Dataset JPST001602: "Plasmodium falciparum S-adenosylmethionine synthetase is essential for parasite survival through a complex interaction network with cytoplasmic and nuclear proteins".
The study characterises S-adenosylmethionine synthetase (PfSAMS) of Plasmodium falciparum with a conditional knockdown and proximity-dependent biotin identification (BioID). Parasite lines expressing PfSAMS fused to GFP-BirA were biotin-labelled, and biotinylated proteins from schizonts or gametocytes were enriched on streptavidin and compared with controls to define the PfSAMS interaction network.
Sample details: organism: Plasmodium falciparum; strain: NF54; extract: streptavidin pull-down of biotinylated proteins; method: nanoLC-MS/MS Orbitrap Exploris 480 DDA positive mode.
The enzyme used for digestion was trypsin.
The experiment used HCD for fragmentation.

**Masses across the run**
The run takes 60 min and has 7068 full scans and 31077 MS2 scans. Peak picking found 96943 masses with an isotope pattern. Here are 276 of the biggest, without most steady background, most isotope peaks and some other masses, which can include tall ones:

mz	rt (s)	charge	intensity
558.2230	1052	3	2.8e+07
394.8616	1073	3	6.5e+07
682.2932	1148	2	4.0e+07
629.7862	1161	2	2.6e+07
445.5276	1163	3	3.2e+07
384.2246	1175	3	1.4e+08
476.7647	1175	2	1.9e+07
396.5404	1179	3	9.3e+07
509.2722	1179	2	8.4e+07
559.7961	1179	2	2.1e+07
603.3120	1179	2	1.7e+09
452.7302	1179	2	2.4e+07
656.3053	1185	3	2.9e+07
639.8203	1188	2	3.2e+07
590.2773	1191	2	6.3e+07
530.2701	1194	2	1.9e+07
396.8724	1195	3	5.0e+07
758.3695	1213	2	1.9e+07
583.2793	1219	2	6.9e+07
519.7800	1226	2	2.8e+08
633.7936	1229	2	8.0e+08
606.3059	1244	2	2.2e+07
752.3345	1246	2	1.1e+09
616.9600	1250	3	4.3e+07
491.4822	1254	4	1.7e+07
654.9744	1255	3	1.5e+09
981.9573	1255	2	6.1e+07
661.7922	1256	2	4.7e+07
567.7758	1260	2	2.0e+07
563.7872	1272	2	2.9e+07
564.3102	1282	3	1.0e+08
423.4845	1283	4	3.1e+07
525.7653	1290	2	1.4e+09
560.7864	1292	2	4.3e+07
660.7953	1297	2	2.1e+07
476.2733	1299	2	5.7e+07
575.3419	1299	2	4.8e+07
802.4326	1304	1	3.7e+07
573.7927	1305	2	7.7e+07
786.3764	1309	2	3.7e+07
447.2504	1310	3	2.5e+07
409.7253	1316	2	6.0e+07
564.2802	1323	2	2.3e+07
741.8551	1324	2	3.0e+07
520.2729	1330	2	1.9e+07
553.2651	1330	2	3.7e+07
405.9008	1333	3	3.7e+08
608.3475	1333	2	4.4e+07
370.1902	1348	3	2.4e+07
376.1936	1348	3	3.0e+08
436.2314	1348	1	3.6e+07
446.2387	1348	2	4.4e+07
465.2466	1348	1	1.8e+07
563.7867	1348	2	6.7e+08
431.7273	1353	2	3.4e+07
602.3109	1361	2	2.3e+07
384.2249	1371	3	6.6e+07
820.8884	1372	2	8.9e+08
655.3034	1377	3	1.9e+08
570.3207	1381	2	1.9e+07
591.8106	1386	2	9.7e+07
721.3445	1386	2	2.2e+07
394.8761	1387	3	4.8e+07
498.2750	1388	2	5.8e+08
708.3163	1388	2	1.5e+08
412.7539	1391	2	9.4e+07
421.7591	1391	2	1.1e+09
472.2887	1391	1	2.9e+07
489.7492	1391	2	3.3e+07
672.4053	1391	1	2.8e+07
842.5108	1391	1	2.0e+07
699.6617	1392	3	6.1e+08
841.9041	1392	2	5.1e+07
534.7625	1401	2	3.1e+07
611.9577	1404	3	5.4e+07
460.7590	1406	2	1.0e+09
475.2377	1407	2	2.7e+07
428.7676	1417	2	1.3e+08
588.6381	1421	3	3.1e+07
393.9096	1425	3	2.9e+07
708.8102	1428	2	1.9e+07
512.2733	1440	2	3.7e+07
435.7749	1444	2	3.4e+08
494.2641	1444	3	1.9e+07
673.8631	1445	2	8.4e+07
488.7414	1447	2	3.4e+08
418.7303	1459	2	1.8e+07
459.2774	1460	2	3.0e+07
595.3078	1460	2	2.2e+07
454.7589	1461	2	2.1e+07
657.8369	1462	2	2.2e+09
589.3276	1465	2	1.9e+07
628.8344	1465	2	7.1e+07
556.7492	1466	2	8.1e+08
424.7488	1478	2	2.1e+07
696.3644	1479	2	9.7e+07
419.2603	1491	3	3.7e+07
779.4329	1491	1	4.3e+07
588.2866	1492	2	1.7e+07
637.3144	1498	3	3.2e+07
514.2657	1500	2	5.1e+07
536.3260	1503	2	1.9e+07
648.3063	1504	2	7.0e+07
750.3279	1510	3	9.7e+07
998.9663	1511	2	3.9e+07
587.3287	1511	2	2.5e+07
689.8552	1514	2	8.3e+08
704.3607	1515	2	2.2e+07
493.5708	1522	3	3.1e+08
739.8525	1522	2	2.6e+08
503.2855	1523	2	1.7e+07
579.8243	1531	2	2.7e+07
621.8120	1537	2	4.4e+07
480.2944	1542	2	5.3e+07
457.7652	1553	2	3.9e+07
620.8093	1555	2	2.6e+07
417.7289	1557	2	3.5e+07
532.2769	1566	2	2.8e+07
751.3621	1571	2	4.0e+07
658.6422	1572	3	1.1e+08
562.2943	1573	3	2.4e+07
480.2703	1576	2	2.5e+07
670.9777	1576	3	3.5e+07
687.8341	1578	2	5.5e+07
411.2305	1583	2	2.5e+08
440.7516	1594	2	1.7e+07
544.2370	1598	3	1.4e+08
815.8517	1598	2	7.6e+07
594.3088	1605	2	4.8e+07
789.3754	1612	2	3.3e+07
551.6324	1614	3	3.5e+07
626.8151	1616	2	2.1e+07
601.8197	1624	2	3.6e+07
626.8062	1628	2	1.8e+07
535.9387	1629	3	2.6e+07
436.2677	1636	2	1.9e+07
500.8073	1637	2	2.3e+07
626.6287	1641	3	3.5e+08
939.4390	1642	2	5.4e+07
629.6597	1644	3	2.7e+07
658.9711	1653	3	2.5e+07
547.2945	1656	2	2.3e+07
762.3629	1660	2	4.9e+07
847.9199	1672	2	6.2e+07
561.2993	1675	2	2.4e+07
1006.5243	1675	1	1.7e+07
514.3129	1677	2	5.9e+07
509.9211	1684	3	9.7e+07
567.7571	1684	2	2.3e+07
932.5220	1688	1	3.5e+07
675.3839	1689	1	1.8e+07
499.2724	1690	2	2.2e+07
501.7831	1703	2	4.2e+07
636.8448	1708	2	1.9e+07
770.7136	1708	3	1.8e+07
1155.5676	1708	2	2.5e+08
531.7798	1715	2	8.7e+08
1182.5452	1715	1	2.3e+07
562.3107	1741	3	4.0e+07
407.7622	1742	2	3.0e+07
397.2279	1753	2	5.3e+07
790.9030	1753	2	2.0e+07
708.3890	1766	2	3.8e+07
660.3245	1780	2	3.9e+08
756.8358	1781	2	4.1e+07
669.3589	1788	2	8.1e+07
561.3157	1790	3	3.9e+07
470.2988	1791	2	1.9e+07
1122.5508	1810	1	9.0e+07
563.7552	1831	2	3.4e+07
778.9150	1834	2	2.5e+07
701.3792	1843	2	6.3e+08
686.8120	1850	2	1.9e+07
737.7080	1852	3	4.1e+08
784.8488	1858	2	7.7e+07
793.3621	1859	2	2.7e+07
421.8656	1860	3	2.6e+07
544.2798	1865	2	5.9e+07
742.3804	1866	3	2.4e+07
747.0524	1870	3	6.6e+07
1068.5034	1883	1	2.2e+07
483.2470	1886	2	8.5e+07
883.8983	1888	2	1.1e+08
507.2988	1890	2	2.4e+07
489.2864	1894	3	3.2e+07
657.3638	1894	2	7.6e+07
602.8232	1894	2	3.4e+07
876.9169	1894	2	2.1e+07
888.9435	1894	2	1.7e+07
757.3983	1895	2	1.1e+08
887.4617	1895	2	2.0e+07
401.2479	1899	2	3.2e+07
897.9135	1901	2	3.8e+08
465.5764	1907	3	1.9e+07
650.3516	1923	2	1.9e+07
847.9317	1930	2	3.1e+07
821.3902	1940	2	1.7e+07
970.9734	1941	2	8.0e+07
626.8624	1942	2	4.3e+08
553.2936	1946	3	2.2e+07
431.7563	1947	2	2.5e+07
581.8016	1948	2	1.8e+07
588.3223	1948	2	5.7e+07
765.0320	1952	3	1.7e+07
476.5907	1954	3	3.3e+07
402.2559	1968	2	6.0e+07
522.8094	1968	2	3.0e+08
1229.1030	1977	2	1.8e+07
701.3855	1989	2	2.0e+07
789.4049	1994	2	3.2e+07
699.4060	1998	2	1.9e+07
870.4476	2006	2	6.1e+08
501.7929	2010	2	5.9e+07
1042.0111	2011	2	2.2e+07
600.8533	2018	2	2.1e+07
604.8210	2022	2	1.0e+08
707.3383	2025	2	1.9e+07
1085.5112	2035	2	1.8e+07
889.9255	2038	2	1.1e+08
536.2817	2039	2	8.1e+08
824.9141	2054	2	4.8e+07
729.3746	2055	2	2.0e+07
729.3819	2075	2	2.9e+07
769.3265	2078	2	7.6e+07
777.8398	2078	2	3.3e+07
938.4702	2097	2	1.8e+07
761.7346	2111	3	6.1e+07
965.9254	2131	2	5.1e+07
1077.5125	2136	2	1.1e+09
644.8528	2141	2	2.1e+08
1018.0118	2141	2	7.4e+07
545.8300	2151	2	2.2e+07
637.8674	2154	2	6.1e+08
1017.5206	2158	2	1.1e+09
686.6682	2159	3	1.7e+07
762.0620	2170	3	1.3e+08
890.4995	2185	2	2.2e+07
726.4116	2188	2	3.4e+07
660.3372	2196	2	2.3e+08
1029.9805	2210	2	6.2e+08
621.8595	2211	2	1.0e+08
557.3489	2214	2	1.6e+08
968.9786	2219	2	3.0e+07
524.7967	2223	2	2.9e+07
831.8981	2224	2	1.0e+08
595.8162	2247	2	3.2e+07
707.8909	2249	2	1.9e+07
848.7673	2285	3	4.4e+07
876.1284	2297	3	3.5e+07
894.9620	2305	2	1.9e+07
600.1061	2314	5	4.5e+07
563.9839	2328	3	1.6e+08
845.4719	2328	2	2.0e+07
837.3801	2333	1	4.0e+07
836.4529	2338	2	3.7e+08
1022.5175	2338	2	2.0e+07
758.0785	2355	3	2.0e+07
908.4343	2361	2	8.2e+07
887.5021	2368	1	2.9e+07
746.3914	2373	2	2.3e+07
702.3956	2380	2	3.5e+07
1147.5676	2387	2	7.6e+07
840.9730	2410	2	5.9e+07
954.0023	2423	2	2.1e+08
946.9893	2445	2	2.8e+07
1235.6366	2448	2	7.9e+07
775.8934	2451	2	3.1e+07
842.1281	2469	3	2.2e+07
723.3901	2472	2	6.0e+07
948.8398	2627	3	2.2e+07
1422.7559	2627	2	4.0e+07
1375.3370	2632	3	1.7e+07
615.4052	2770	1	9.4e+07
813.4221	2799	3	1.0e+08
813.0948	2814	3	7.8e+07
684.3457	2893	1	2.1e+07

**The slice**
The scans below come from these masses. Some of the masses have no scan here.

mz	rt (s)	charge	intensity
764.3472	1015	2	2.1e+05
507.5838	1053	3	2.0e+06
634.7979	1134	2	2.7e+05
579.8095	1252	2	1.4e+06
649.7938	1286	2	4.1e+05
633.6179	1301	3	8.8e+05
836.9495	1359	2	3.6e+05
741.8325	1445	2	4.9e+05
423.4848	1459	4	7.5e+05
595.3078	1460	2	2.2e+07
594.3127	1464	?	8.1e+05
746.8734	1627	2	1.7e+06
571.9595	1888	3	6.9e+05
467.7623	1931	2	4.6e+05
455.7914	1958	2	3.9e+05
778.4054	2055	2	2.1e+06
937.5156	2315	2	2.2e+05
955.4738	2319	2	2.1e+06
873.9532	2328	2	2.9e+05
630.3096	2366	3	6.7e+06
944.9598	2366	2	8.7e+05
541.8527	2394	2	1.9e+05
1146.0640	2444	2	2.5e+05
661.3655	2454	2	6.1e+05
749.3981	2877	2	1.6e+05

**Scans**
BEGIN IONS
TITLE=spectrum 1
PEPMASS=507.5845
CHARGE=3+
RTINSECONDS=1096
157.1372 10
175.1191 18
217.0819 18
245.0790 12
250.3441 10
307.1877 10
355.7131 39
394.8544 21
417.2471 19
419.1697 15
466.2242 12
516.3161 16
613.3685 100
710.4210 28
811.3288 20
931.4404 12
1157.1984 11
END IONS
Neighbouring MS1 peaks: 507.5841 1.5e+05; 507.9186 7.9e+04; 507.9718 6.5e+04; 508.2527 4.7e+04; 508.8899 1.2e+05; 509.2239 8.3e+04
ID: DEDKHDAPPVIER
Match confidence: almost certain, 99%
Interpreted peaks: 175.1191 = y1, 217.0819 = a2, 245.0790 = b2, 307.1877 = y5 2+, 355.7131 = y6 2+, 417.2471 = y3, 516.3161 = y4, 613.3685 = y5, 710.4210 = y6, 811.3288 = b7

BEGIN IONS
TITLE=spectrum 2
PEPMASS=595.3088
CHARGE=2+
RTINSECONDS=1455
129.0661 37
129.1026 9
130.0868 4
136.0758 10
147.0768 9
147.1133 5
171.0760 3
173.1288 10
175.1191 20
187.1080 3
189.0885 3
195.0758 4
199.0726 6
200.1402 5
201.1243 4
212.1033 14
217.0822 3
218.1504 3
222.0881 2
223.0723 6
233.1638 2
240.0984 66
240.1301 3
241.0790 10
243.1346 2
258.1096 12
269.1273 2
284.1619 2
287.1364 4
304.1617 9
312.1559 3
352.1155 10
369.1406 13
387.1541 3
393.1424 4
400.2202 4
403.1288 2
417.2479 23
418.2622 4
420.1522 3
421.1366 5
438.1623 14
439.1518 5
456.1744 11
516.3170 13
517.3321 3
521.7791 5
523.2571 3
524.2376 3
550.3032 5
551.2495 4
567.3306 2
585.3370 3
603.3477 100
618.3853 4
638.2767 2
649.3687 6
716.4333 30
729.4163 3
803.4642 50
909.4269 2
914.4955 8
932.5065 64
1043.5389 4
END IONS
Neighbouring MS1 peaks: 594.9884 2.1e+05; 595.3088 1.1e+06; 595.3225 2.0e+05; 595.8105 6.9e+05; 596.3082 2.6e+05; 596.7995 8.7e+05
ID: EQESISVLER
Match confidence: almost certain, 99%
Interpreted peaks: 173.1288 = int SI-CO, 175.1191 = y1, 187.1080 = int SV, 189.0885 = int ES-CO, 199.0726 = int ES-H2O, 201.1243 = int SI, 217.0822 = int ES, 240.0984 = b2-H2O, 241.0790 = b2-NH3, 243.1346 = int LE, 258.1096 = b2, 287.1364 = y2-NH3, 304.1617 = y2, 369.1406 = b3-H2O, 387.1541 = b3, 400.2202 = y3-NH3, 417.2479 = y3, 456.1744 = b4-H2O, 516.3170 = y4, 521.7791 = y9-H2O 2+, 585.3370 = y5-H2O, 603.3477 = y5, 716.4333 = y6, 803.4642 = y7, 914.4955 = y8-H2O, 932.5065 = y8, 1043.5389 = y9-NH3

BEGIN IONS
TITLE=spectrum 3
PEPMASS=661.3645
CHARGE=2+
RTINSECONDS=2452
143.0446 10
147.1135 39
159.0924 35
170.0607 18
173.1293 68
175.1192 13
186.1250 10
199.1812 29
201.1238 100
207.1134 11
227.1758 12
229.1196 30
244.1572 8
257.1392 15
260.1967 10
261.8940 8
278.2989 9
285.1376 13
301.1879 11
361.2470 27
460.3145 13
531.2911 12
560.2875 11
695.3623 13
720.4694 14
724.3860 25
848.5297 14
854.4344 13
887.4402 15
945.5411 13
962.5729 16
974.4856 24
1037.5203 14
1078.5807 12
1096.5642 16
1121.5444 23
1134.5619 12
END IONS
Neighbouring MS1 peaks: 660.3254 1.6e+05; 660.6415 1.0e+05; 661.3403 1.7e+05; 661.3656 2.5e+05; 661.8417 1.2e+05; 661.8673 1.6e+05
ID: DLMNQFLVTIK
Match confidence: almost certain, 99%
Interpreted peaks: 147.1135 = y1, 201.1238 = a2, 229.1196 = b2, 260.1967 = y2, 361.2470 = y3, 460.3145 = y4, 720.4694 = y6, 848.5297 = y7, 945.5411 = y8-NH3, 962.5729 = y8

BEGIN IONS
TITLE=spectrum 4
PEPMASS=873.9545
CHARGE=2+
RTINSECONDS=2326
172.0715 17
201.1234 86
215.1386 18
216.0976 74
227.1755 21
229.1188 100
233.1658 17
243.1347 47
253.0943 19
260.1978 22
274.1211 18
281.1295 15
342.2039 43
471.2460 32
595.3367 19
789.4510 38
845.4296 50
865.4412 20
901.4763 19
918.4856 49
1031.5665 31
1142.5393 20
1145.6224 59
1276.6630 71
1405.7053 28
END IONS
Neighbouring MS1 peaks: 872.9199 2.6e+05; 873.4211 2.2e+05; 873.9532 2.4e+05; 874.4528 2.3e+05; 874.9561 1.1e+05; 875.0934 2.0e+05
ID: DLLEMNLENSTNILK
Match confidence: almost certain, 99%
Interpreted peaks: 201.1234 = a2, 215.1386 = int LE-CO, 216.0976 = int TN, 227.1755 = int LL, 229.1188 = b2, 243.1347 = int LE, 260.1978 = y2, 342.2039 = b3, 471.2460 = b4, 789.4510 = y7, 865.4412 = prec-NH3 2+, 901.4763 = y8-NH3, 918.4856 = y8, 1031.5665 = y9, 1145.6224 = y10, 1276.6630 = y11, 1405.7053 = y12

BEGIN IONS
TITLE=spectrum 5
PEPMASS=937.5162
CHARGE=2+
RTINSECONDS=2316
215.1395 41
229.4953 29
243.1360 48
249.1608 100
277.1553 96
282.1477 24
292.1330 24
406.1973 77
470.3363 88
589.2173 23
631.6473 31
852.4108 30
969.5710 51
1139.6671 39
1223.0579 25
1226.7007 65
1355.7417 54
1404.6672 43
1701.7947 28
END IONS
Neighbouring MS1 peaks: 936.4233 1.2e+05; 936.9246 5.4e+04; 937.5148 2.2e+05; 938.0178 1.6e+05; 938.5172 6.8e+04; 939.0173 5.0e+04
ID: YLELESGIELEQPLIK
Match confidence: highly likely, 90%
Interpreted peaks: 215.1395 = int LE-CO, 243.1360 = int LE, 249.1608 = a2, 277.1553 = b2, 406.1973 = b3, 470.3363 = y4, 969.5710 = y8, 1139.6671 = y10, 1226.7007 = y11, 1355.7417 = y12

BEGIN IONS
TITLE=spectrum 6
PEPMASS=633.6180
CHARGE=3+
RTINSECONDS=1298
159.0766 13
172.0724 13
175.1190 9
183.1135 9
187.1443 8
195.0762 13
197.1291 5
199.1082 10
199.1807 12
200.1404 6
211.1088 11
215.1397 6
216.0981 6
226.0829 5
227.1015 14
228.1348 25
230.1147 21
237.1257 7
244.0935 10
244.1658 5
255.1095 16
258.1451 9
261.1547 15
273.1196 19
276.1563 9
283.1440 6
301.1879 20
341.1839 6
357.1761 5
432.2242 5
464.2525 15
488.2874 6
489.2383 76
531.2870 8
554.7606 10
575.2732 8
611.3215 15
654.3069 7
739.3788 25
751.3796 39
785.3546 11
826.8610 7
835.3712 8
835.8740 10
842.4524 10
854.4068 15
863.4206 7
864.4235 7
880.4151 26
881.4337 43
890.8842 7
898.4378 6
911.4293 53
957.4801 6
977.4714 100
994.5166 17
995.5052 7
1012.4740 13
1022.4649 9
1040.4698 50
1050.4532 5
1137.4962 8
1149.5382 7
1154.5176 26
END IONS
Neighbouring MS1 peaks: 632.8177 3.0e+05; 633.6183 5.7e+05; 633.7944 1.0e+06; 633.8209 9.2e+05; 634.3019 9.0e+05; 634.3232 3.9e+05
ID: TQENNYHNLMNTYEK
Match confidence: almost certain, 99%
Interpreted peaks: 211.1088 = y3-H2O 2+, 230.1147 = b2, 258.1451 = y2-H2O, 276.1563 = y2, 575.2732 = y9 2+, 654.3069 = y5, 785.3546 = y6, 826.8610 = y13-NH3 2+, 835.3712 = y13 2+, 835.8740 = y13 2+ isotope, 890.8842 = y14-NH3 2+, 898.4378 = y7, 1012.4740 = y8, 1149.5382 = y9
Looks chimeric with: SAMPEGYVQER (2+, m/z 633.79): 159.0766 = b2, 175.1190 = y1, 432.2242 = y3, 531.2870 = y4, 751.3796 = y6, 880.4151 = y7, 977.4714 = y8

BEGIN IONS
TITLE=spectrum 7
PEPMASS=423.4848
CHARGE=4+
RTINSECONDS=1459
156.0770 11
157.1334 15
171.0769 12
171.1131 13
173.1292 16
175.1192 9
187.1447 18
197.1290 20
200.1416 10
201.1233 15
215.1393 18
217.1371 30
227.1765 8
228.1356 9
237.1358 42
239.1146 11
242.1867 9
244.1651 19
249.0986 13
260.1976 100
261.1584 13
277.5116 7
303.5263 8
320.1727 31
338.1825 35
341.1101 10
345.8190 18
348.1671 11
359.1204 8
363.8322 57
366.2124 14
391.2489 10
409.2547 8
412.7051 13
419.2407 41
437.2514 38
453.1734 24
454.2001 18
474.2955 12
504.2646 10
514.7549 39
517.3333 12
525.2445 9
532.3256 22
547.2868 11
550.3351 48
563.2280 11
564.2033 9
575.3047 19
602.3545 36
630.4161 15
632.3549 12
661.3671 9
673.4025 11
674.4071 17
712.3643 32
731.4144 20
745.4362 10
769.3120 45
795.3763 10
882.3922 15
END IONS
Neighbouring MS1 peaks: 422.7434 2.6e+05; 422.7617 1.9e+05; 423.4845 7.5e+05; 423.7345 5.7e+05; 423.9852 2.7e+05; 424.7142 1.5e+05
ID: VHTVLISTQHAEDIK
Match confidence: almost certain, 99%
Interpreted peaks: 237.1358 = b2, 242.1867 = y2-H2O, 260.1976 = y2, 320.1727 = b3-H2O, 338.1825 = b3, 409.2547 = a4, 419.2407 = b4-H2O, 437.2514 = b4, 453.1734 = int HAED, 504.2646 = y4, 514.7549 = y9 2+, 532.3256 = b5-H2O, 550.3351 = b5, 575.3047 = y5, 712.3643 = y6

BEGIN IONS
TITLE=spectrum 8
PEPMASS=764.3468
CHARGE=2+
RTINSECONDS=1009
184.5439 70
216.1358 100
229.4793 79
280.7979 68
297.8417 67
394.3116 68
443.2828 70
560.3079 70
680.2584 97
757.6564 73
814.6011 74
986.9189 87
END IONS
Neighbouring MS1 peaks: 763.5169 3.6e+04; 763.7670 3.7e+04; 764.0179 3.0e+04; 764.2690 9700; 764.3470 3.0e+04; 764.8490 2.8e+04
ID: SKDEEYTDGLNEK
Match confidence: about even, 60%
Alternatives: something unlisted - about even, 40%
Interpreted peaks: 216.1358 = b2, 560.3079 = y5

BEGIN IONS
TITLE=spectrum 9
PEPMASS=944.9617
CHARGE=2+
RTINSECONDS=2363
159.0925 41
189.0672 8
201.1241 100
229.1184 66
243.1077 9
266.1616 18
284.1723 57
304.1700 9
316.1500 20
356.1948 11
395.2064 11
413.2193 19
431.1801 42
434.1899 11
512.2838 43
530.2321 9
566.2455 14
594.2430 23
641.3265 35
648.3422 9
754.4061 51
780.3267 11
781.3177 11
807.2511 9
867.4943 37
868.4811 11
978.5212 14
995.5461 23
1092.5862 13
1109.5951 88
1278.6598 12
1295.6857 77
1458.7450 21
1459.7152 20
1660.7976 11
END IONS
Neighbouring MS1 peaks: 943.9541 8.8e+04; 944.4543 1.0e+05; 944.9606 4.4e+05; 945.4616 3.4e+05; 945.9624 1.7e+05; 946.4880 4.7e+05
ID: DLSDYWNQLLEVEHK
Match confidence: almost certain, 99%
Interpreted peaks: 159.0925 = W immonium, 201.1241 = a2, 229.1184 = b2, 243.1077 = int NQ, 266.1616 = y2-H2O, 284.1723 = y2, 316.1500 = b3, 356.1948 = int NQL, 395.2064 = y3-H2O, 413.2193 = y3, 431.1801 = b4, 512.2838 = y4, 566.2455 = a5, 594.2430 = b5, 641.3265 = y5, 648.3422 = y10 2+, 754.4061 = y6, 780.3267 = b6, 867.4943 = y7, 978.5212 = y8-NH3, 995.5461 = y8, 1109.5951 = y9, 1278.6598 = y10-NH3, 1295.6857 = y10, 1458.7450 = y11, 1660.7976 = y13

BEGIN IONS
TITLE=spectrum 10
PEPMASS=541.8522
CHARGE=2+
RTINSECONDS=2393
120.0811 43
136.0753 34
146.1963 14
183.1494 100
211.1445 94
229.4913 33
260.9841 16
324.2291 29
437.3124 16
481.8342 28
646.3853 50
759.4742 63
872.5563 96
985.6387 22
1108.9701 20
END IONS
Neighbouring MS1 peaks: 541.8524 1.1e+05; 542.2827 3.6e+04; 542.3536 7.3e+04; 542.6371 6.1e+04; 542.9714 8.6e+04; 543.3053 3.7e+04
ID: PLLLSVLTAR
Match confidence: about even, 55%
Alternatives: PILILKETR - less likely, 35%
The evidence is split between these peptides.
Interpreted peaks for the first candidate: 183.1494 = a2, 211.1445 = b2, 324.2291 = b3, 437.3124 = b4, 646.3853 = y6, 759.4742 = y7, 872.5563 = y8, 985.6387 = y9

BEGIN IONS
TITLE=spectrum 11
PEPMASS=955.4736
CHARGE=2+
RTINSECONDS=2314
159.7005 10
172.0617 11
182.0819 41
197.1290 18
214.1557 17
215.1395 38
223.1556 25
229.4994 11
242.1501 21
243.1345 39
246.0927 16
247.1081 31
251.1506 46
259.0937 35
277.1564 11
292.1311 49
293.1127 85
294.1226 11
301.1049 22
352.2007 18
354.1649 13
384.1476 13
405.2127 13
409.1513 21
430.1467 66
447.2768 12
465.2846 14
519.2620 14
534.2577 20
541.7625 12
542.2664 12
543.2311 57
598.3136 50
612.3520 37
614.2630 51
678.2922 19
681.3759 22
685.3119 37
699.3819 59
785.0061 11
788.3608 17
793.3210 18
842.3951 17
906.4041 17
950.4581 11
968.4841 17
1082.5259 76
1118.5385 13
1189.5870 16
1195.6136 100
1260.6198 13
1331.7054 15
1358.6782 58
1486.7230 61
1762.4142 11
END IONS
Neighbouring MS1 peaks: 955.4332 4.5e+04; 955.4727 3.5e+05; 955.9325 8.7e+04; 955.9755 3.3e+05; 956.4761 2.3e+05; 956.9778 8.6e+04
ID: HLTIFSPDGNLYQIEY
Match confidence: almost certain, 99%
Interpreted peaks: 182.0819 = y1, 197.1290 = int LT-H2O, 214.1557 = int QI-CO, 215.1395 = int LT, 223.1556 = a2, 242.1501 = int QI, 243.1345 = int IE, 251.1506 = b2, 277.1564 = int LY, 292.1311 = int YQ, 293.1127 = y2-H2O, 352.2007 = b3, 405.2127 = int LYQ, 447.2768 = b4-H2O, 465.2846 = b4, 534.2577 = y4-H2O, 541.7625 = b10 2+, 542.2664 = b10 2+ isotope, 598.3136 = b11 2+, 612.3520 = b5, 681.3759 = b6-H2O, 699.3819 = b6, 950.4581 = b9-H2O, 968.4841 = b9, 1082.5259 = b10, 1195.6136 = b11, 1358.6782 = b12, 1486.7230 = b13

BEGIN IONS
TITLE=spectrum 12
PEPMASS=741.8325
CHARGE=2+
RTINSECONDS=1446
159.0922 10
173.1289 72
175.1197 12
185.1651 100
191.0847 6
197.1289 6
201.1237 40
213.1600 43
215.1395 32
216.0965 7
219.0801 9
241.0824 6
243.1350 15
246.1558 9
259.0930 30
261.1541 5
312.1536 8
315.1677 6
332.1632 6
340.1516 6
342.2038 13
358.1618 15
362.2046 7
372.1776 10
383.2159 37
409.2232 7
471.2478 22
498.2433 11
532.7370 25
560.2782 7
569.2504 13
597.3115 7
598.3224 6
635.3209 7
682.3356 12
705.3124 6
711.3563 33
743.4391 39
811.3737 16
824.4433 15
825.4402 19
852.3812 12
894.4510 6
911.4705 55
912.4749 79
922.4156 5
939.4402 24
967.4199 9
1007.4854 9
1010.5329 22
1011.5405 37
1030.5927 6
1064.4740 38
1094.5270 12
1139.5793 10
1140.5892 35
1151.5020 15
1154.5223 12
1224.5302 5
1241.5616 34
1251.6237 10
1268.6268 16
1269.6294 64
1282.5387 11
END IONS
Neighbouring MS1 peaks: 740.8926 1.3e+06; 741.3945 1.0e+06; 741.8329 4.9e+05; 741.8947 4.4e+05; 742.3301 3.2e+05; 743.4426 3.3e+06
ID: SIMSPDFNNDTNK
Match confidence: almost certain, 99%
Interpreted peaks: 173.1289 = a2, 201.1237 = b2, 261.1541 = y2, 332.1632 = b3, 362.2046 = y3, 498.2433 = b5-H2O, 532.7370 = y9 2+, 705.3124 = y6, 852.3812 = y7, 967.4199 = y8, 1064.4740 = y9, 1151.5020 = y10, 1282.5387 = y11
Looks chimeric with: VIEEVSINVDHAR (2+, m/z 740.89): 175.1197 = y1, 213.1600 = b2, 246.1558 = y2, 342.2038 = b3, 383.2159 = y3, 471.2478 = b4, 597.3115 = y5, 711.3563 = y6, 824.4433 = y7, 911.4705 = y8, 1010.5329 = y9, 1139.5793 = y10, 1268.6268 = y11

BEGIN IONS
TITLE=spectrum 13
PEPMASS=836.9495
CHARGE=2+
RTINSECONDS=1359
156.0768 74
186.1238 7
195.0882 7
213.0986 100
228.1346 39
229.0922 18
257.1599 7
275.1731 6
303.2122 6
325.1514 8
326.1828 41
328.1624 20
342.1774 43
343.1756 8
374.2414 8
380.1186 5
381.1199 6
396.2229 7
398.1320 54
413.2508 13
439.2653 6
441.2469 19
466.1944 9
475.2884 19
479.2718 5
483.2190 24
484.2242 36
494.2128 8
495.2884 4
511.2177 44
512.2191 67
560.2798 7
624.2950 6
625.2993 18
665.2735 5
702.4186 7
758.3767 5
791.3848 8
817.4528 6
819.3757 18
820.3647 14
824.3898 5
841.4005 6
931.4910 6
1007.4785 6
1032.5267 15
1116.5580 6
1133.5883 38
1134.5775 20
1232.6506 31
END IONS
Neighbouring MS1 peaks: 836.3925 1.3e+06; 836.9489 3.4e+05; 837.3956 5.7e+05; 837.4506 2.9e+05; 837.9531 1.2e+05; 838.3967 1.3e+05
ID: INNVVTTNN[+0.9840]NITVQK
Match confidence: more likely than not, 80%
Alternatives: INNVVTTN[+0.9840]NNITVQK - less likely, 10%; INNVVTTNNN[+0.9840]ITVQK - less likely, 5%
The doubt is over which residue is modified.
Interpreted peaks for the first candidate: 228.1346 = b2, 257.1599 = y2-H2O, 275.1731 = y2, 325.1514 = b3-NH3, 328.1624 = int NNV, 342.1774 = b3, 374.2414 = y3, 413.2508 = a4, 441.2469 = b4, 475.2884 = y4, 702.4186 = y6, 817.4528 = y7, 931.4910 = y8, 1032.5267 = y9, 1116.5580 = y10-NH3, 1133.5883 = y10, 1232.6506 = y11

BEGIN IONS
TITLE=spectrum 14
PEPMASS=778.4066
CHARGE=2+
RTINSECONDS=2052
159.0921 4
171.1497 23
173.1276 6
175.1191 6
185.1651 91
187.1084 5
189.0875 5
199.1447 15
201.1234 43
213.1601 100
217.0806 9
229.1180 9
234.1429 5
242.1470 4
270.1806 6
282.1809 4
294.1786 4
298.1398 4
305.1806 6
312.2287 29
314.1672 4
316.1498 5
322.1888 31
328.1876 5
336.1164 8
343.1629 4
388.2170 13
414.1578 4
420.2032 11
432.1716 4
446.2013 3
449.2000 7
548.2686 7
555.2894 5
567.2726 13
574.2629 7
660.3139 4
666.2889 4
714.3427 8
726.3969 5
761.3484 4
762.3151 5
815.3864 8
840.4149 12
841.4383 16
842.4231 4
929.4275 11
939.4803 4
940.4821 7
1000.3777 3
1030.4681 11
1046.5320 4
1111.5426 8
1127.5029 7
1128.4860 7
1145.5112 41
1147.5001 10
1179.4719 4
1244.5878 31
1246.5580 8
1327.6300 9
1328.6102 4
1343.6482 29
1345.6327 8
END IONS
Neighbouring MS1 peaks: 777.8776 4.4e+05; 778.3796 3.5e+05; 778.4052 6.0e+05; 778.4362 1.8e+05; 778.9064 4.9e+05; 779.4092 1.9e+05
ID: IVVVDTNTFFDASK
Match confidence: almost certain, 99%
Interpreted peaks: 171.1497 = int VV-CO, 185.1651 = a2, 189.0875 = int DT-CO, 199.1447 = int VV, 213.1601 = b2, 217.0806 = int DT, 234.1429 = y2, 298.1398 = int VDT-H2O, 305.1806 = y3, 312.2287 = b3, 314.1672 = int VVD, 316.1498 = int VDT, 420.2032 = y4, 432.1716 = int DTNT, 567.2726 = y5, 714.3427 = y6, 815.3864 = y7, 929.4275 = y8, 1030.4681 = y9, 1127.5029 = y10-H2O, 1128.4860 = y10-NH3, 1145.5112 = y10, 1244.5878 = y11, 1343.6482 = y12

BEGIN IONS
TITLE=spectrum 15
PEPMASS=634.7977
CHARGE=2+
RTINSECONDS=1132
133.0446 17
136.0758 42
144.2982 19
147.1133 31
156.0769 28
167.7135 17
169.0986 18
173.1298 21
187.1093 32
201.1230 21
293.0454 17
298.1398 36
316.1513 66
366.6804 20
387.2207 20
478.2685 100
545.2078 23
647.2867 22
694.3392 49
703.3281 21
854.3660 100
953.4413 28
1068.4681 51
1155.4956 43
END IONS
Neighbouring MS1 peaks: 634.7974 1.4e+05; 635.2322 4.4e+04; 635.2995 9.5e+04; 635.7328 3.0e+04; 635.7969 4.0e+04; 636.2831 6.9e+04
ID: LSDVC[+57.0215]SEPAYK
Match confidence: almost certain, 99%
Interpreted peaks: 133.0446 = C(cam) immonium, 136.0758 = Y immonium, 147.1133 = y1, 169.0986 = int PA, 173.1298 = a2, 201.1230 = b2, 298.1398 = b3-H2O, 316.1513 = b3, 478.2685 = y4, 694.3392 = y6, 854.3660 = y7, 953.4413 = y8, 1068.4681 = y9, 1155.4956 = y10

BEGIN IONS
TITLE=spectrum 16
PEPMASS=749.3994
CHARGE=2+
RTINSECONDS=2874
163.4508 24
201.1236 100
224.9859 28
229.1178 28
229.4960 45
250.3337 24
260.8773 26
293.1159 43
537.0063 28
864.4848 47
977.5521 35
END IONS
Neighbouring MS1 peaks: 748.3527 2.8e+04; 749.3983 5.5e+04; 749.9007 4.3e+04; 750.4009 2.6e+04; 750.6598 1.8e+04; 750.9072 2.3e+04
ID: DLYELVNYLIDK
Match confidence: highly likely, 90%
Interpreted peaks: 201.1236 = a2, 229.1178 = b2, 293.1159 = int YE, 864.4848 = y7, 977.5521 = y8

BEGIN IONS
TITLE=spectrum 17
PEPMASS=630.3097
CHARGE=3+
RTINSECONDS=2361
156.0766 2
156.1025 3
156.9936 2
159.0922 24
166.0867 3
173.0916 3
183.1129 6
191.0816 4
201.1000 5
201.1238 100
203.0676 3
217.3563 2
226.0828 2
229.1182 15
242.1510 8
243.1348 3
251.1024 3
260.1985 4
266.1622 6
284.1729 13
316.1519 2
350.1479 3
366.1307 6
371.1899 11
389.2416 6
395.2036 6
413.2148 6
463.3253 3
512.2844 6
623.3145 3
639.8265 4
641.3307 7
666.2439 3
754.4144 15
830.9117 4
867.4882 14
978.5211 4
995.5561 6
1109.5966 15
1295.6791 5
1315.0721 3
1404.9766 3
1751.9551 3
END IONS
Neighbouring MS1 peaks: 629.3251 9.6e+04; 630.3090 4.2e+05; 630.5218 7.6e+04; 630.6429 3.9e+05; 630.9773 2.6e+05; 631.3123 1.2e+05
The same neutral mass as scan 9, at another charge and at about the same time. Shared peaks include scan 9's y3, y4, y5, y6, y7, y8, y9 and y10.
ID: DLSDYWNQLLEVEHK
Match confidence: almost certain, 99%
Interpreted peaks: 159.0922 = W immonium, 201.1238 = a2, 203.0676 = int SD, 229.1182 = b2, 242.1510 = int QL, 243.1348 = int LE, 266.1622 = y2-H2O, 284.1729 = y2, 316.1519 = b3, 366.1307 = int SDY, 395.2036 = y3-H2O, 413.2148 = y3, 512.2844 = y4, 623.3145 = y5-H2O, 639.8265 = y10-NH3 2+, 641.3307 = y5, 754.4144 = y6, 830.9117 = y13 2+, 867.4882 = y7, 978.5211 = y8-NH3, 995.5561 = y8, 1109.5966 = y9, 1295.6791 = y10

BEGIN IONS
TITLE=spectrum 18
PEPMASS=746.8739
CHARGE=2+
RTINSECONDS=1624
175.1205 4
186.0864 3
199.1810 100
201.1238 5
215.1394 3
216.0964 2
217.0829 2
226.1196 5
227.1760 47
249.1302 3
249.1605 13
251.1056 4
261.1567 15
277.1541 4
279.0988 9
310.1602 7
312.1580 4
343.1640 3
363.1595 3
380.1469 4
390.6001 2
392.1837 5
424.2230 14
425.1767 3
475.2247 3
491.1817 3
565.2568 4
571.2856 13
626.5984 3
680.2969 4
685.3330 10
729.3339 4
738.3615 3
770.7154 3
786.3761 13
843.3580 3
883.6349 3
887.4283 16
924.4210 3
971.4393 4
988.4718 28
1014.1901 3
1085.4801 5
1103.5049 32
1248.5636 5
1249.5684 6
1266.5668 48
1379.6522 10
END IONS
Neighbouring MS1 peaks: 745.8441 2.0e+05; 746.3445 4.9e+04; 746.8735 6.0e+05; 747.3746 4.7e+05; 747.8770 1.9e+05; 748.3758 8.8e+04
ID: ILYDTTTNFYNK
Match confidence: almost certain, 99%
Interpreted peaks: 199.1810 = a2, 216.0964 = int TN, 217.0829 = int DT, 227.1760 = b2, 249.1605 = int LY-CO, 251.1056 = int YD-CO, 261.1567 = y2, 277.1541 = int LY, 279.0988 = int YD, 380.1469 = int YDT, 392.1837 = int LYD, 424.2230 = y3, 571.2856 = y4, 685.3330 = y5, 738.3615 = prec-NH3 2+, 786.3761 = y6, 887.4283 = y7, 988.4718 = y8, 1103.5049 = y9, 1248.5636 = y10-H2O, 1249.5684 = y10-H2O isotope, 1266.5668 = y10, 1379.6522 = y11

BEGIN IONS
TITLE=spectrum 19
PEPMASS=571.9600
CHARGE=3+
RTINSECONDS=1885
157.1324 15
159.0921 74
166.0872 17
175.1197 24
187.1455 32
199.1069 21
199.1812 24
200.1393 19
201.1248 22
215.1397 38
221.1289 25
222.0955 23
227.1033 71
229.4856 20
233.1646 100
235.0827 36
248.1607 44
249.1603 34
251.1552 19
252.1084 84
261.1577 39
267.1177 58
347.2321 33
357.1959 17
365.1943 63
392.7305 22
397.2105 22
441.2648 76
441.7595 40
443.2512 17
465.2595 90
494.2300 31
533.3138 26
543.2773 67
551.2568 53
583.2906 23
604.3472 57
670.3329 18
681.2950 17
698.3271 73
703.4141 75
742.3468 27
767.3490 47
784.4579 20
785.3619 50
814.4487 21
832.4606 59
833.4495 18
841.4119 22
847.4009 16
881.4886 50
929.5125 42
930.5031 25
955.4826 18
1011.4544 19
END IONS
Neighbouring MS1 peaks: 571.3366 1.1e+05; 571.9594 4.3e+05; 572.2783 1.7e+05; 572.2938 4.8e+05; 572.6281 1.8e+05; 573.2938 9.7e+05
ID: NHIEGFSPEVAWVTK
Match confidence: almost certain, 99%
Interpreted peaks: 159.0921 = W immonium, 199.1069 = int PE-CO, 201.1248 = int VT, 227.1033 = int PE, 235.0827 = b2-NH3, 248.1607 = y2, 252.1084 = b2, 347.2321 = y3, 357.1959 = int VAW, 365.1943 = b3, 397.2105 = int PEVA, 465.2595 = y8 2+, 494.2300 = b4, 533.3138 = y4, 551.2568 = b5, 583.2906 = int PEVAW, 604.3472 = y5, 670.3329 = a6, 681.2950 = b6-NH3, 698.3271 = b6, 703.4141 = y6, 767.3490 = b7-H2O, 785.3619 = b7, 814.4487 = y7-H2O, 832.4606 = y7, 929.5125 = y8, 1011.4544 = b9

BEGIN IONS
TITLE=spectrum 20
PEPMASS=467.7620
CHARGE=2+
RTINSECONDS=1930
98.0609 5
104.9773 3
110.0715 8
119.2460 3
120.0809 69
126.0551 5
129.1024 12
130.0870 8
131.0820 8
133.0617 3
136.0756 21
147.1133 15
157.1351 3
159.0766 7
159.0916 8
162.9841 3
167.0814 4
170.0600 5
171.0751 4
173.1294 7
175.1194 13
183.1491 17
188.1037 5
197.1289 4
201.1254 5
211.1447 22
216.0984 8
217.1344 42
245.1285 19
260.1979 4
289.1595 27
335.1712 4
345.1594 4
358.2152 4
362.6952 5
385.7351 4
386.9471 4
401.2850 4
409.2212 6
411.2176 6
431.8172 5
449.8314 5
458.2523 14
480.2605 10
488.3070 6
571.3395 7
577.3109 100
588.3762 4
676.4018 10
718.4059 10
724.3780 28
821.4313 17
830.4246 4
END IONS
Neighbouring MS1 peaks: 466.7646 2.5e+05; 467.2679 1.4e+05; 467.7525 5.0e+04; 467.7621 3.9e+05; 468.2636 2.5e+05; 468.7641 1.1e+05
ID: LPFPASFR
Match confidence: almost certain, 99%
Interpreted peaks: 120.0809 = F immonium, 131.0820 = int AS-CO, 159.0766 = int AS, 175.1194 = y1, 183.1491 = a2, 211.1447 = b2, 217.1344 = int PF-CO, 245.1285 = int PF, 289.1595 = y5 2+, 358.2152 = b3, 362.6952 = y6 2+, 409.2212 = y3, 411.2176 = y7 2+, 480.2605 = y4, 577.3109 = y5, 724.3780 = y6, 821.4313 = y7

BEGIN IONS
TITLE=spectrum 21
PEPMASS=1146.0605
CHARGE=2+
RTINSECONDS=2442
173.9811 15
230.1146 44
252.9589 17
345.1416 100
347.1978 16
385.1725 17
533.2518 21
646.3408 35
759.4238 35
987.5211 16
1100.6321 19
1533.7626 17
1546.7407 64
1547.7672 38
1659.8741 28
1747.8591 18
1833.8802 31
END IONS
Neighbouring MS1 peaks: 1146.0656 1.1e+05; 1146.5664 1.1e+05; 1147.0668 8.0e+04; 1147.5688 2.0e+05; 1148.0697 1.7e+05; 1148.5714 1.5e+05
ID: TQDISSISDEDIDIILADAEK
Match confidence: almost certain, 99%
Interpreted peaks: 230.1146 = b2, 345.1416 = b3, 347.1978 = y3, 533.2518 = y5, 646.3408 = y6, 759.4238 = y7, 987.5211 = y9, 1100.6321 = y10, 1546.7407 = y14, 1833.8802 = y17

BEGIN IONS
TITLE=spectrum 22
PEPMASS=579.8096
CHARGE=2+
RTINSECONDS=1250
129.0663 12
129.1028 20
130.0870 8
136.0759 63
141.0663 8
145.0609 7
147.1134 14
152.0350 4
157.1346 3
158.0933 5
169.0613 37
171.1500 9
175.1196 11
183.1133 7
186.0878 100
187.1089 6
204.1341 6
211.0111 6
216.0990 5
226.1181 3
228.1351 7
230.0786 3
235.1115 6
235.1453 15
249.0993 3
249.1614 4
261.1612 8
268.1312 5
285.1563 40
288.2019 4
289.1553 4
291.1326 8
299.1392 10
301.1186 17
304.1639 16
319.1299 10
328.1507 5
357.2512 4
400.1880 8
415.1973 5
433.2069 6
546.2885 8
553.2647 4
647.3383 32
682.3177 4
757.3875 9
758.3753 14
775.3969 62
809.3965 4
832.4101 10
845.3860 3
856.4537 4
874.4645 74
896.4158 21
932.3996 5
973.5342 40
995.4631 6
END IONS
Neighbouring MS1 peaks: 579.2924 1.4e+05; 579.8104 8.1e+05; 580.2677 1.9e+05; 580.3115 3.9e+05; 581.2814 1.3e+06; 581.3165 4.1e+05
ID: GQVVQTLEER
Match confidence: almost certain, 99%
Interpreted peaks: 158.0933 = a2, 169.0613 = b2-NH3, 175.1196 = y1, 186.0878 = b2, 228.1351 = int QV, 268.1312 = b3-NH3, 285.1563 = b3, 304.1639 = y2, 415.1973 = y3-H2O, 433.2069 = y3, 546.2885 = y4, 647.3383 = y5, 757.3875 = y6-H2O, 758.3753 = y6-NH3, 775.3969 = y6, 856.4537 = y7-H2O, 874.4645 = y7, 973.5342 = y8

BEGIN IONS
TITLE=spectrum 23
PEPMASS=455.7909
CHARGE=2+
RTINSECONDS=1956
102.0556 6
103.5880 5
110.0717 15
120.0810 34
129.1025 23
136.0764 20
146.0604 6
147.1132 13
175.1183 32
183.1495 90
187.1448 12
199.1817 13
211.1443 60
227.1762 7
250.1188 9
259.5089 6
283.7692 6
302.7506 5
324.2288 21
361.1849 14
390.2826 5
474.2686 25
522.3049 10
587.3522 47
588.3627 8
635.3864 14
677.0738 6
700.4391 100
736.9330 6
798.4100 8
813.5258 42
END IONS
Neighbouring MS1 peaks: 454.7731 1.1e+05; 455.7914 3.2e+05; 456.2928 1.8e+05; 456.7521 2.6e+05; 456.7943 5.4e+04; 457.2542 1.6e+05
ID: PLLILADR
Match confidence: highly likely, 95%
Interpreted peaks: 175.1183 = y1, 183.1495 = a2, 199.1817 = int LL-CO, 211.1443 = b2, 227.1762 = int LL, 324.2288 = b3, 361.1849 = y3, 474.2686 = y4, 587.3522 = y5, 700.4391 = y6, 813.5258 = y7

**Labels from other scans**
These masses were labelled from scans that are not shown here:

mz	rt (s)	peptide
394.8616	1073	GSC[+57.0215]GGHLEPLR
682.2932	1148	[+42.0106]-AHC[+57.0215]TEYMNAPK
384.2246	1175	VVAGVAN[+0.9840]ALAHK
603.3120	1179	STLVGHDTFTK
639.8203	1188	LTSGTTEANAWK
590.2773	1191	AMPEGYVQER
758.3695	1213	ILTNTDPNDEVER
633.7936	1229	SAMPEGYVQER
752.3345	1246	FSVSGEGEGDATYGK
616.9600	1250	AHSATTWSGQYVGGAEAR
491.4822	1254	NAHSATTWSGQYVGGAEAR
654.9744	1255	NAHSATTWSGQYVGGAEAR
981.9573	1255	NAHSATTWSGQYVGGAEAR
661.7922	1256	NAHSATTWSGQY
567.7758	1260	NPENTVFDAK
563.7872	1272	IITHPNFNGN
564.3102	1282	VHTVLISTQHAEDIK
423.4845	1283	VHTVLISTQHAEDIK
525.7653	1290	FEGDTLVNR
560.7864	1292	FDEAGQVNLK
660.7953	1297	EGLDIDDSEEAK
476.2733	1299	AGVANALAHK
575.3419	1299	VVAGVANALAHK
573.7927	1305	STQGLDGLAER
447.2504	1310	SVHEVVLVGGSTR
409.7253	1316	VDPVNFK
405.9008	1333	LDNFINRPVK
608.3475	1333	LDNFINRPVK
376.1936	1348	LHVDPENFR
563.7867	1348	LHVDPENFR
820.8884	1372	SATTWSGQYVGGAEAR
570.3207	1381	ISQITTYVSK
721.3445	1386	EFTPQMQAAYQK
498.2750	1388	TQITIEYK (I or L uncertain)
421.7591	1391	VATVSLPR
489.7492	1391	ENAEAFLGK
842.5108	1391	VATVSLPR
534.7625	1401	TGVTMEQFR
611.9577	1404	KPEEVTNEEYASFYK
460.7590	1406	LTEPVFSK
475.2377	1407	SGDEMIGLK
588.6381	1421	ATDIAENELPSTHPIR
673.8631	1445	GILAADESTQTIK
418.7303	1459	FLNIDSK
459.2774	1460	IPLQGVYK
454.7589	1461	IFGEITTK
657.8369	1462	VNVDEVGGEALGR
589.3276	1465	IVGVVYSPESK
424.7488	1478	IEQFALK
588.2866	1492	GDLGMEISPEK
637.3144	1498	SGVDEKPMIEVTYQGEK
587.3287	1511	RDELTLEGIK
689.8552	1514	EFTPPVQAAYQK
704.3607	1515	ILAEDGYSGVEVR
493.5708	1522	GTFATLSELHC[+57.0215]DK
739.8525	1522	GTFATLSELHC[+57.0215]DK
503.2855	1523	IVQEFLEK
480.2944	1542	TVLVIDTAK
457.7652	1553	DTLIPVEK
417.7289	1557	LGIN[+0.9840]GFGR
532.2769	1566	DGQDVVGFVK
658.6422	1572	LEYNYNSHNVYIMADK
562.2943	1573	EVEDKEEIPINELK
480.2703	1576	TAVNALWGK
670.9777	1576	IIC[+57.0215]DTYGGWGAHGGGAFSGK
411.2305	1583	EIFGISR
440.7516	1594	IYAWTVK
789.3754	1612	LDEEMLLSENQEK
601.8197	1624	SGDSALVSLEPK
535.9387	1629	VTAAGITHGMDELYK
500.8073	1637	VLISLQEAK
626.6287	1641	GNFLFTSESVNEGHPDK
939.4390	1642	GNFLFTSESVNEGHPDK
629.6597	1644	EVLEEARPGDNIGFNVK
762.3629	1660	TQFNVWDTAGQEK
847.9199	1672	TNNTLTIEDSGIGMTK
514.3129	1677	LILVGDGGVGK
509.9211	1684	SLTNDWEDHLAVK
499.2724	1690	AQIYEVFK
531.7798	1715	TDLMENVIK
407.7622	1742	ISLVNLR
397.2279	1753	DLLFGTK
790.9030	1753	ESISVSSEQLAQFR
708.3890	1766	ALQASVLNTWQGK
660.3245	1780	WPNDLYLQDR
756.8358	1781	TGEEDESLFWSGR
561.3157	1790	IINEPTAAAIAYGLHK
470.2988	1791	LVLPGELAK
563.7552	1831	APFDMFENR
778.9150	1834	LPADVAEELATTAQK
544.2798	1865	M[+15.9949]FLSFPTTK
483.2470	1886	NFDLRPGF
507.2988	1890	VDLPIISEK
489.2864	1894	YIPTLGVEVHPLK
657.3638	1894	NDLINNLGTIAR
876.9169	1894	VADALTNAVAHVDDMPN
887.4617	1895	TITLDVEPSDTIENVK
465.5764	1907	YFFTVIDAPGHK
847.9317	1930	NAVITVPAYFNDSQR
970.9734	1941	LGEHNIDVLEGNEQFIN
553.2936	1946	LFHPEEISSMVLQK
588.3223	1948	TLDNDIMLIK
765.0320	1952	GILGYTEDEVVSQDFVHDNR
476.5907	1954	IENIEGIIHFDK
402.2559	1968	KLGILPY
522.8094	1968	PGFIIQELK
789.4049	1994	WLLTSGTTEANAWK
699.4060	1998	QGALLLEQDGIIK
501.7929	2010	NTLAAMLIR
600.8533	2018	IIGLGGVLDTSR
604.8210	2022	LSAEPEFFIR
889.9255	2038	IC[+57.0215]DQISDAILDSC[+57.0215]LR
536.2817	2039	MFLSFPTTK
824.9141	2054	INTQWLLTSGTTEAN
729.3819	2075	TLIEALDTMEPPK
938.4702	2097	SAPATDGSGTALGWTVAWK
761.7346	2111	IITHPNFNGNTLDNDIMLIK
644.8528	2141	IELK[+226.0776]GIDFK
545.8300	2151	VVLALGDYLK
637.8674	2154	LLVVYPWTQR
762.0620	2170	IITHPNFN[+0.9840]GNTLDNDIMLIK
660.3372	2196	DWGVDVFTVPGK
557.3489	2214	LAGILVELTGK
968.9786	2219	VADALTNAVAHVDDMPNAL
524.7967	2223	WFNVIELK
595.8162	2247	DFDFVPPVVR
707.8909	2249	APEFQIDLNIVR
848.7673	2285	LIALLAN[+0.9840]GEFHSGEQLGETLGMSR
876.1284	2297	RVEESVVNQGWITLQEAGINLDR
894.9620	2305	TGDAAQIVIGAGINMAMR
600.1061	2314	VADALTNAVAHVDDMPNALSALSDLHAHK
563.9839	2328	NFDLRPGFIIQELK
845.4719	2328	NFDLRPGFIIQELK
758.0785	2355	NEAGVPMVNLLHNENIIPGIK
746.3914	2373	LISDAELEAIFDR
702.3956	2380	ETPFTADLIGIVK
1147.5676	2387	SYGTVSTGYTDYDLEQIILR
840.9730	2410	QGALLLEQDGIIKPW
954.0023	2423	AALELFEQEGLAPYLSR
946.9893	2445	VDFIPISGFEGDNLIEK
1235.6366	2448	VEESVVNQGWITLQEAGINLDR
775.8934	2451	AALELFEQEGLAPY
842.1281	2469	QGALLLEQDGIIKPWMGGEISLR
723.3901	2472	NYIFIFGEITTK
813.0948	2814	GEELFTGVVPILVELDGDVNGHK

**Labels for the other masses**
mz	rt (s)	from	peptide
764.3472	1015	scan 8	SKDEEYTDGLNEK (uncertain)
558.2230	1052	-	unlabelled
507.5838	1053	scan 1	DEDKHDAPPVIER
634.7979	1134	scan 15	LSDVC[+57.0215]SEPAYK
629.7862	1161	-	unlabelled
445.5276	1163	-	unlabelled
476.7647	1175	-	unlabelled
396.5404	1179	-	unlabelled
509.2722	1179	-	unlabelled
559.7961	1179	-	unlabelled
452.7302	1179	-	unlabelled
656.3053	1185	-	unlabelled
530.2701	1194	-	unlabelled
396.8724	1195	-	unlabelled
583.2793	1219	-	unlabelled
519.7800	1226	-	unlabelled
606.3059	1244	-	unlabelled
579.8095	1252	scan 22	GQVVQTLEER
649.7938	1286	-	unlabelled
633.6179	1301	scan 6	TQENNYHNLMNTYEK
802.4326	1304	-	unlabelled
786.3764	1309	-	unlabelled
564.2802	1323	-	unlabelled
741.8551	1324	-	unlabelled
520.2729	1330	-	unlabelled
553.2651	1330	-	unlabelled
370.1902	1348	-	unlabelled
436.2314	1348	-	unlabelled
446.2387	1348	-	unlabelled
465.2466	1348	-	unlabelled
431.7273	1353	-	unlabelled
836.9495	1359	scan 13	INNVVTTNN[+0.9840]NITVQK (site uncertain)
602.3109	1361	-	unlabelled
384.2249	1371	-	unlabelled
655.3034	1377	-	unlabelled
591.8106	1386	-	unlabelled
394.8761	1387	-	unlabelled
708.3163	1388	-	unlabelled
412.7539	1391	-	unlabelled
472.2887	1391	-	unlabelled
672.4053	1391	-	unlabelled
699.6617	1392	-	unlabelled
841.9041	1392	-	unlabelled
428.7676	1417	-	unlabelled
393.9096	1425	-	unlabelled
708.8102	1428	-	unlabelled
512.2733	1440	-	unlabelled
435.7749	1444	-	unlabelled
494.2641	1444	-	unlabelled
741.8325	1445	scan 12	SIMSPDFNNDTNK
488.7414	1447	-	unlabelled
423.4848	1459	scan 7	VHTVLISTQHAEDIK
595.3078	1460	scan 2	EQESISVLER
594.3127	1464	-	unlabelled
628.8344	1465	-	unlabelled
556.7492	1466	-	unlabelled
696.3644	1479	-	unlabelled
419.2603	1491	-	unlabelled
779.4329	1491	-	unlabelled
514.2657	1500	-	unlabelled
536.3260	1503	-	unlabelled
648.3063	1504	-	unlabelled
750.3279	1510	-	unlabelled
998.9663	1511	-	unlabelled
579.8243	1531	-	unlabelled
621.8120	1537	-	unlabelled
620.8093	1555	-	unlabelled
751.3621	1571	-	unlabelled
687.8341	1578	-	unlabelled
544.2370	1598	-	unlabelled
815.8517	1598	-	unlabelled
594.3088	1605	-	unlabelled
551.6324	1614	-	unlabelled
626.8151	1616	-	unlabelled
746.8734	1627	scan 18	ILYDTTTNFYNK
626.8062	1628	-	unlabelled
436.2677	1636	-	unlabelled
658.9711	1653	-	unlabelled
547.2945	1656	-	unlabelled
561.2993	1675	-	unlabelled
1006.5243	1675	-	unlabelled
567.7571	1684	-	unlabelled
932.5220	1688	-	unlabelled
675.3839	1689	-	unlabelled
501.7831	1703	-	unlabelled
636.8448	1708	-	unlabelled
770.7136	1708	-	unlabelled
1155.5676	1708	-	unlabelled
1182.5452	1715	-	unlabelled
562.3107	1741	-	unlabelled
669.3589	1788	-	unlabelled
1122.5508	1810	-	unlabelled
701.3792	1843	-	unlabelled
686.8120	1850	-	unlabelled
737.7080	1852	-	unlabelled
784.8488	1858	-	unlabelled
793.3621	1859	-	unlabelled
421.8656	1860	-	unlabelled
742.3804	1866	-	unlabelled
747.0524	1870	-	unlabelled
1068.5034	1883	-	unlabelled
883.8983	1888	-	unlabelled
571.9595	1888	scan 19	NHIEGFSPEVAWVTK
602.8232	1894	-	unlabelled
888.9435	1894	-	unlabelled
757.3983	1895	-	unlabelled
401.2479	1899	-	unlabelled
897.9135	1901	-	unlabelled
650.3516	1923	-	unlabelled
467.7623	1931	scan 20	LPFPASFR
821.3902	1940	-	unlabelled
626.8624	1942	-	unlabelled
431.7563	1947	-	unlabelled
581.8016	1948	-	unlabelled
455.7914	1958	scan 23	PLLILADR
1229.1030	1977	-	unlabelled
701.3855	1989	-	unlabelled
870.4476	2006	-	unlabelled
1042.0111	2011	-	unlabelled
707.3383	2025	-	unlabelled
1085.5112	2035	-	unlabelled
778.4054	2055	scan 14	IVVVDTNTFFDASK
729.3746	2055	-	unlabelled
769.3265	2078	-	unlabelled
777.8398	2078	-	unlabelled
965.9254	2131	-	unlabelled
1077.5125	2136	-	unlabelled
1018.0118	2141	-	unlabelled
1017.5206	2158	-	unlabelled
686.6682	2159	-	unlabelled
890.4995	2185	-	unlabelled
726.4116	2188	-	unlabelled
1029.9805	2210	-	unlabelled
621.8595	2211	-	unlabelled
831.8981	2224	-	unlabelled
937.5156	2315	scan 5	YLELESGIELEQPLIK
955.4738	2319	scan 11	HLTIFSPDGNLYQIEY
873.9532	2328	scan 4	DLLEMNLENSTNILK
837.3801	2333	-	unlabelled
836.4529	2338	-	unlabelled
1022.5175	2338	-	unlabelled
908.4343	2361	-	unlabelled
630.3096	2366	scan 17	DLSDYWNQLLEVEHK
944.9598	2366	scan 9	DLSDYWNQLLEVEHK
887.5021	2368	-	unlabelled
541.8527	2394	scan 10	PLLLSVLTAR (uncertain)
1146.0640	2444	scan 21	TQDISSISDEDIDIILADAEK
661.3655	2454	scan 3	DLMNQFLVTIK
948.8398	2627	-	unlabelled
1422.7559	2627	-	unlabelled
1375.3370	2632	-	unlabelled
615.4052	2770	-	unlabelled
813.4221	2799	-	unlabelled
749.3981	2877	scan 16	DLYELVNYLIDK
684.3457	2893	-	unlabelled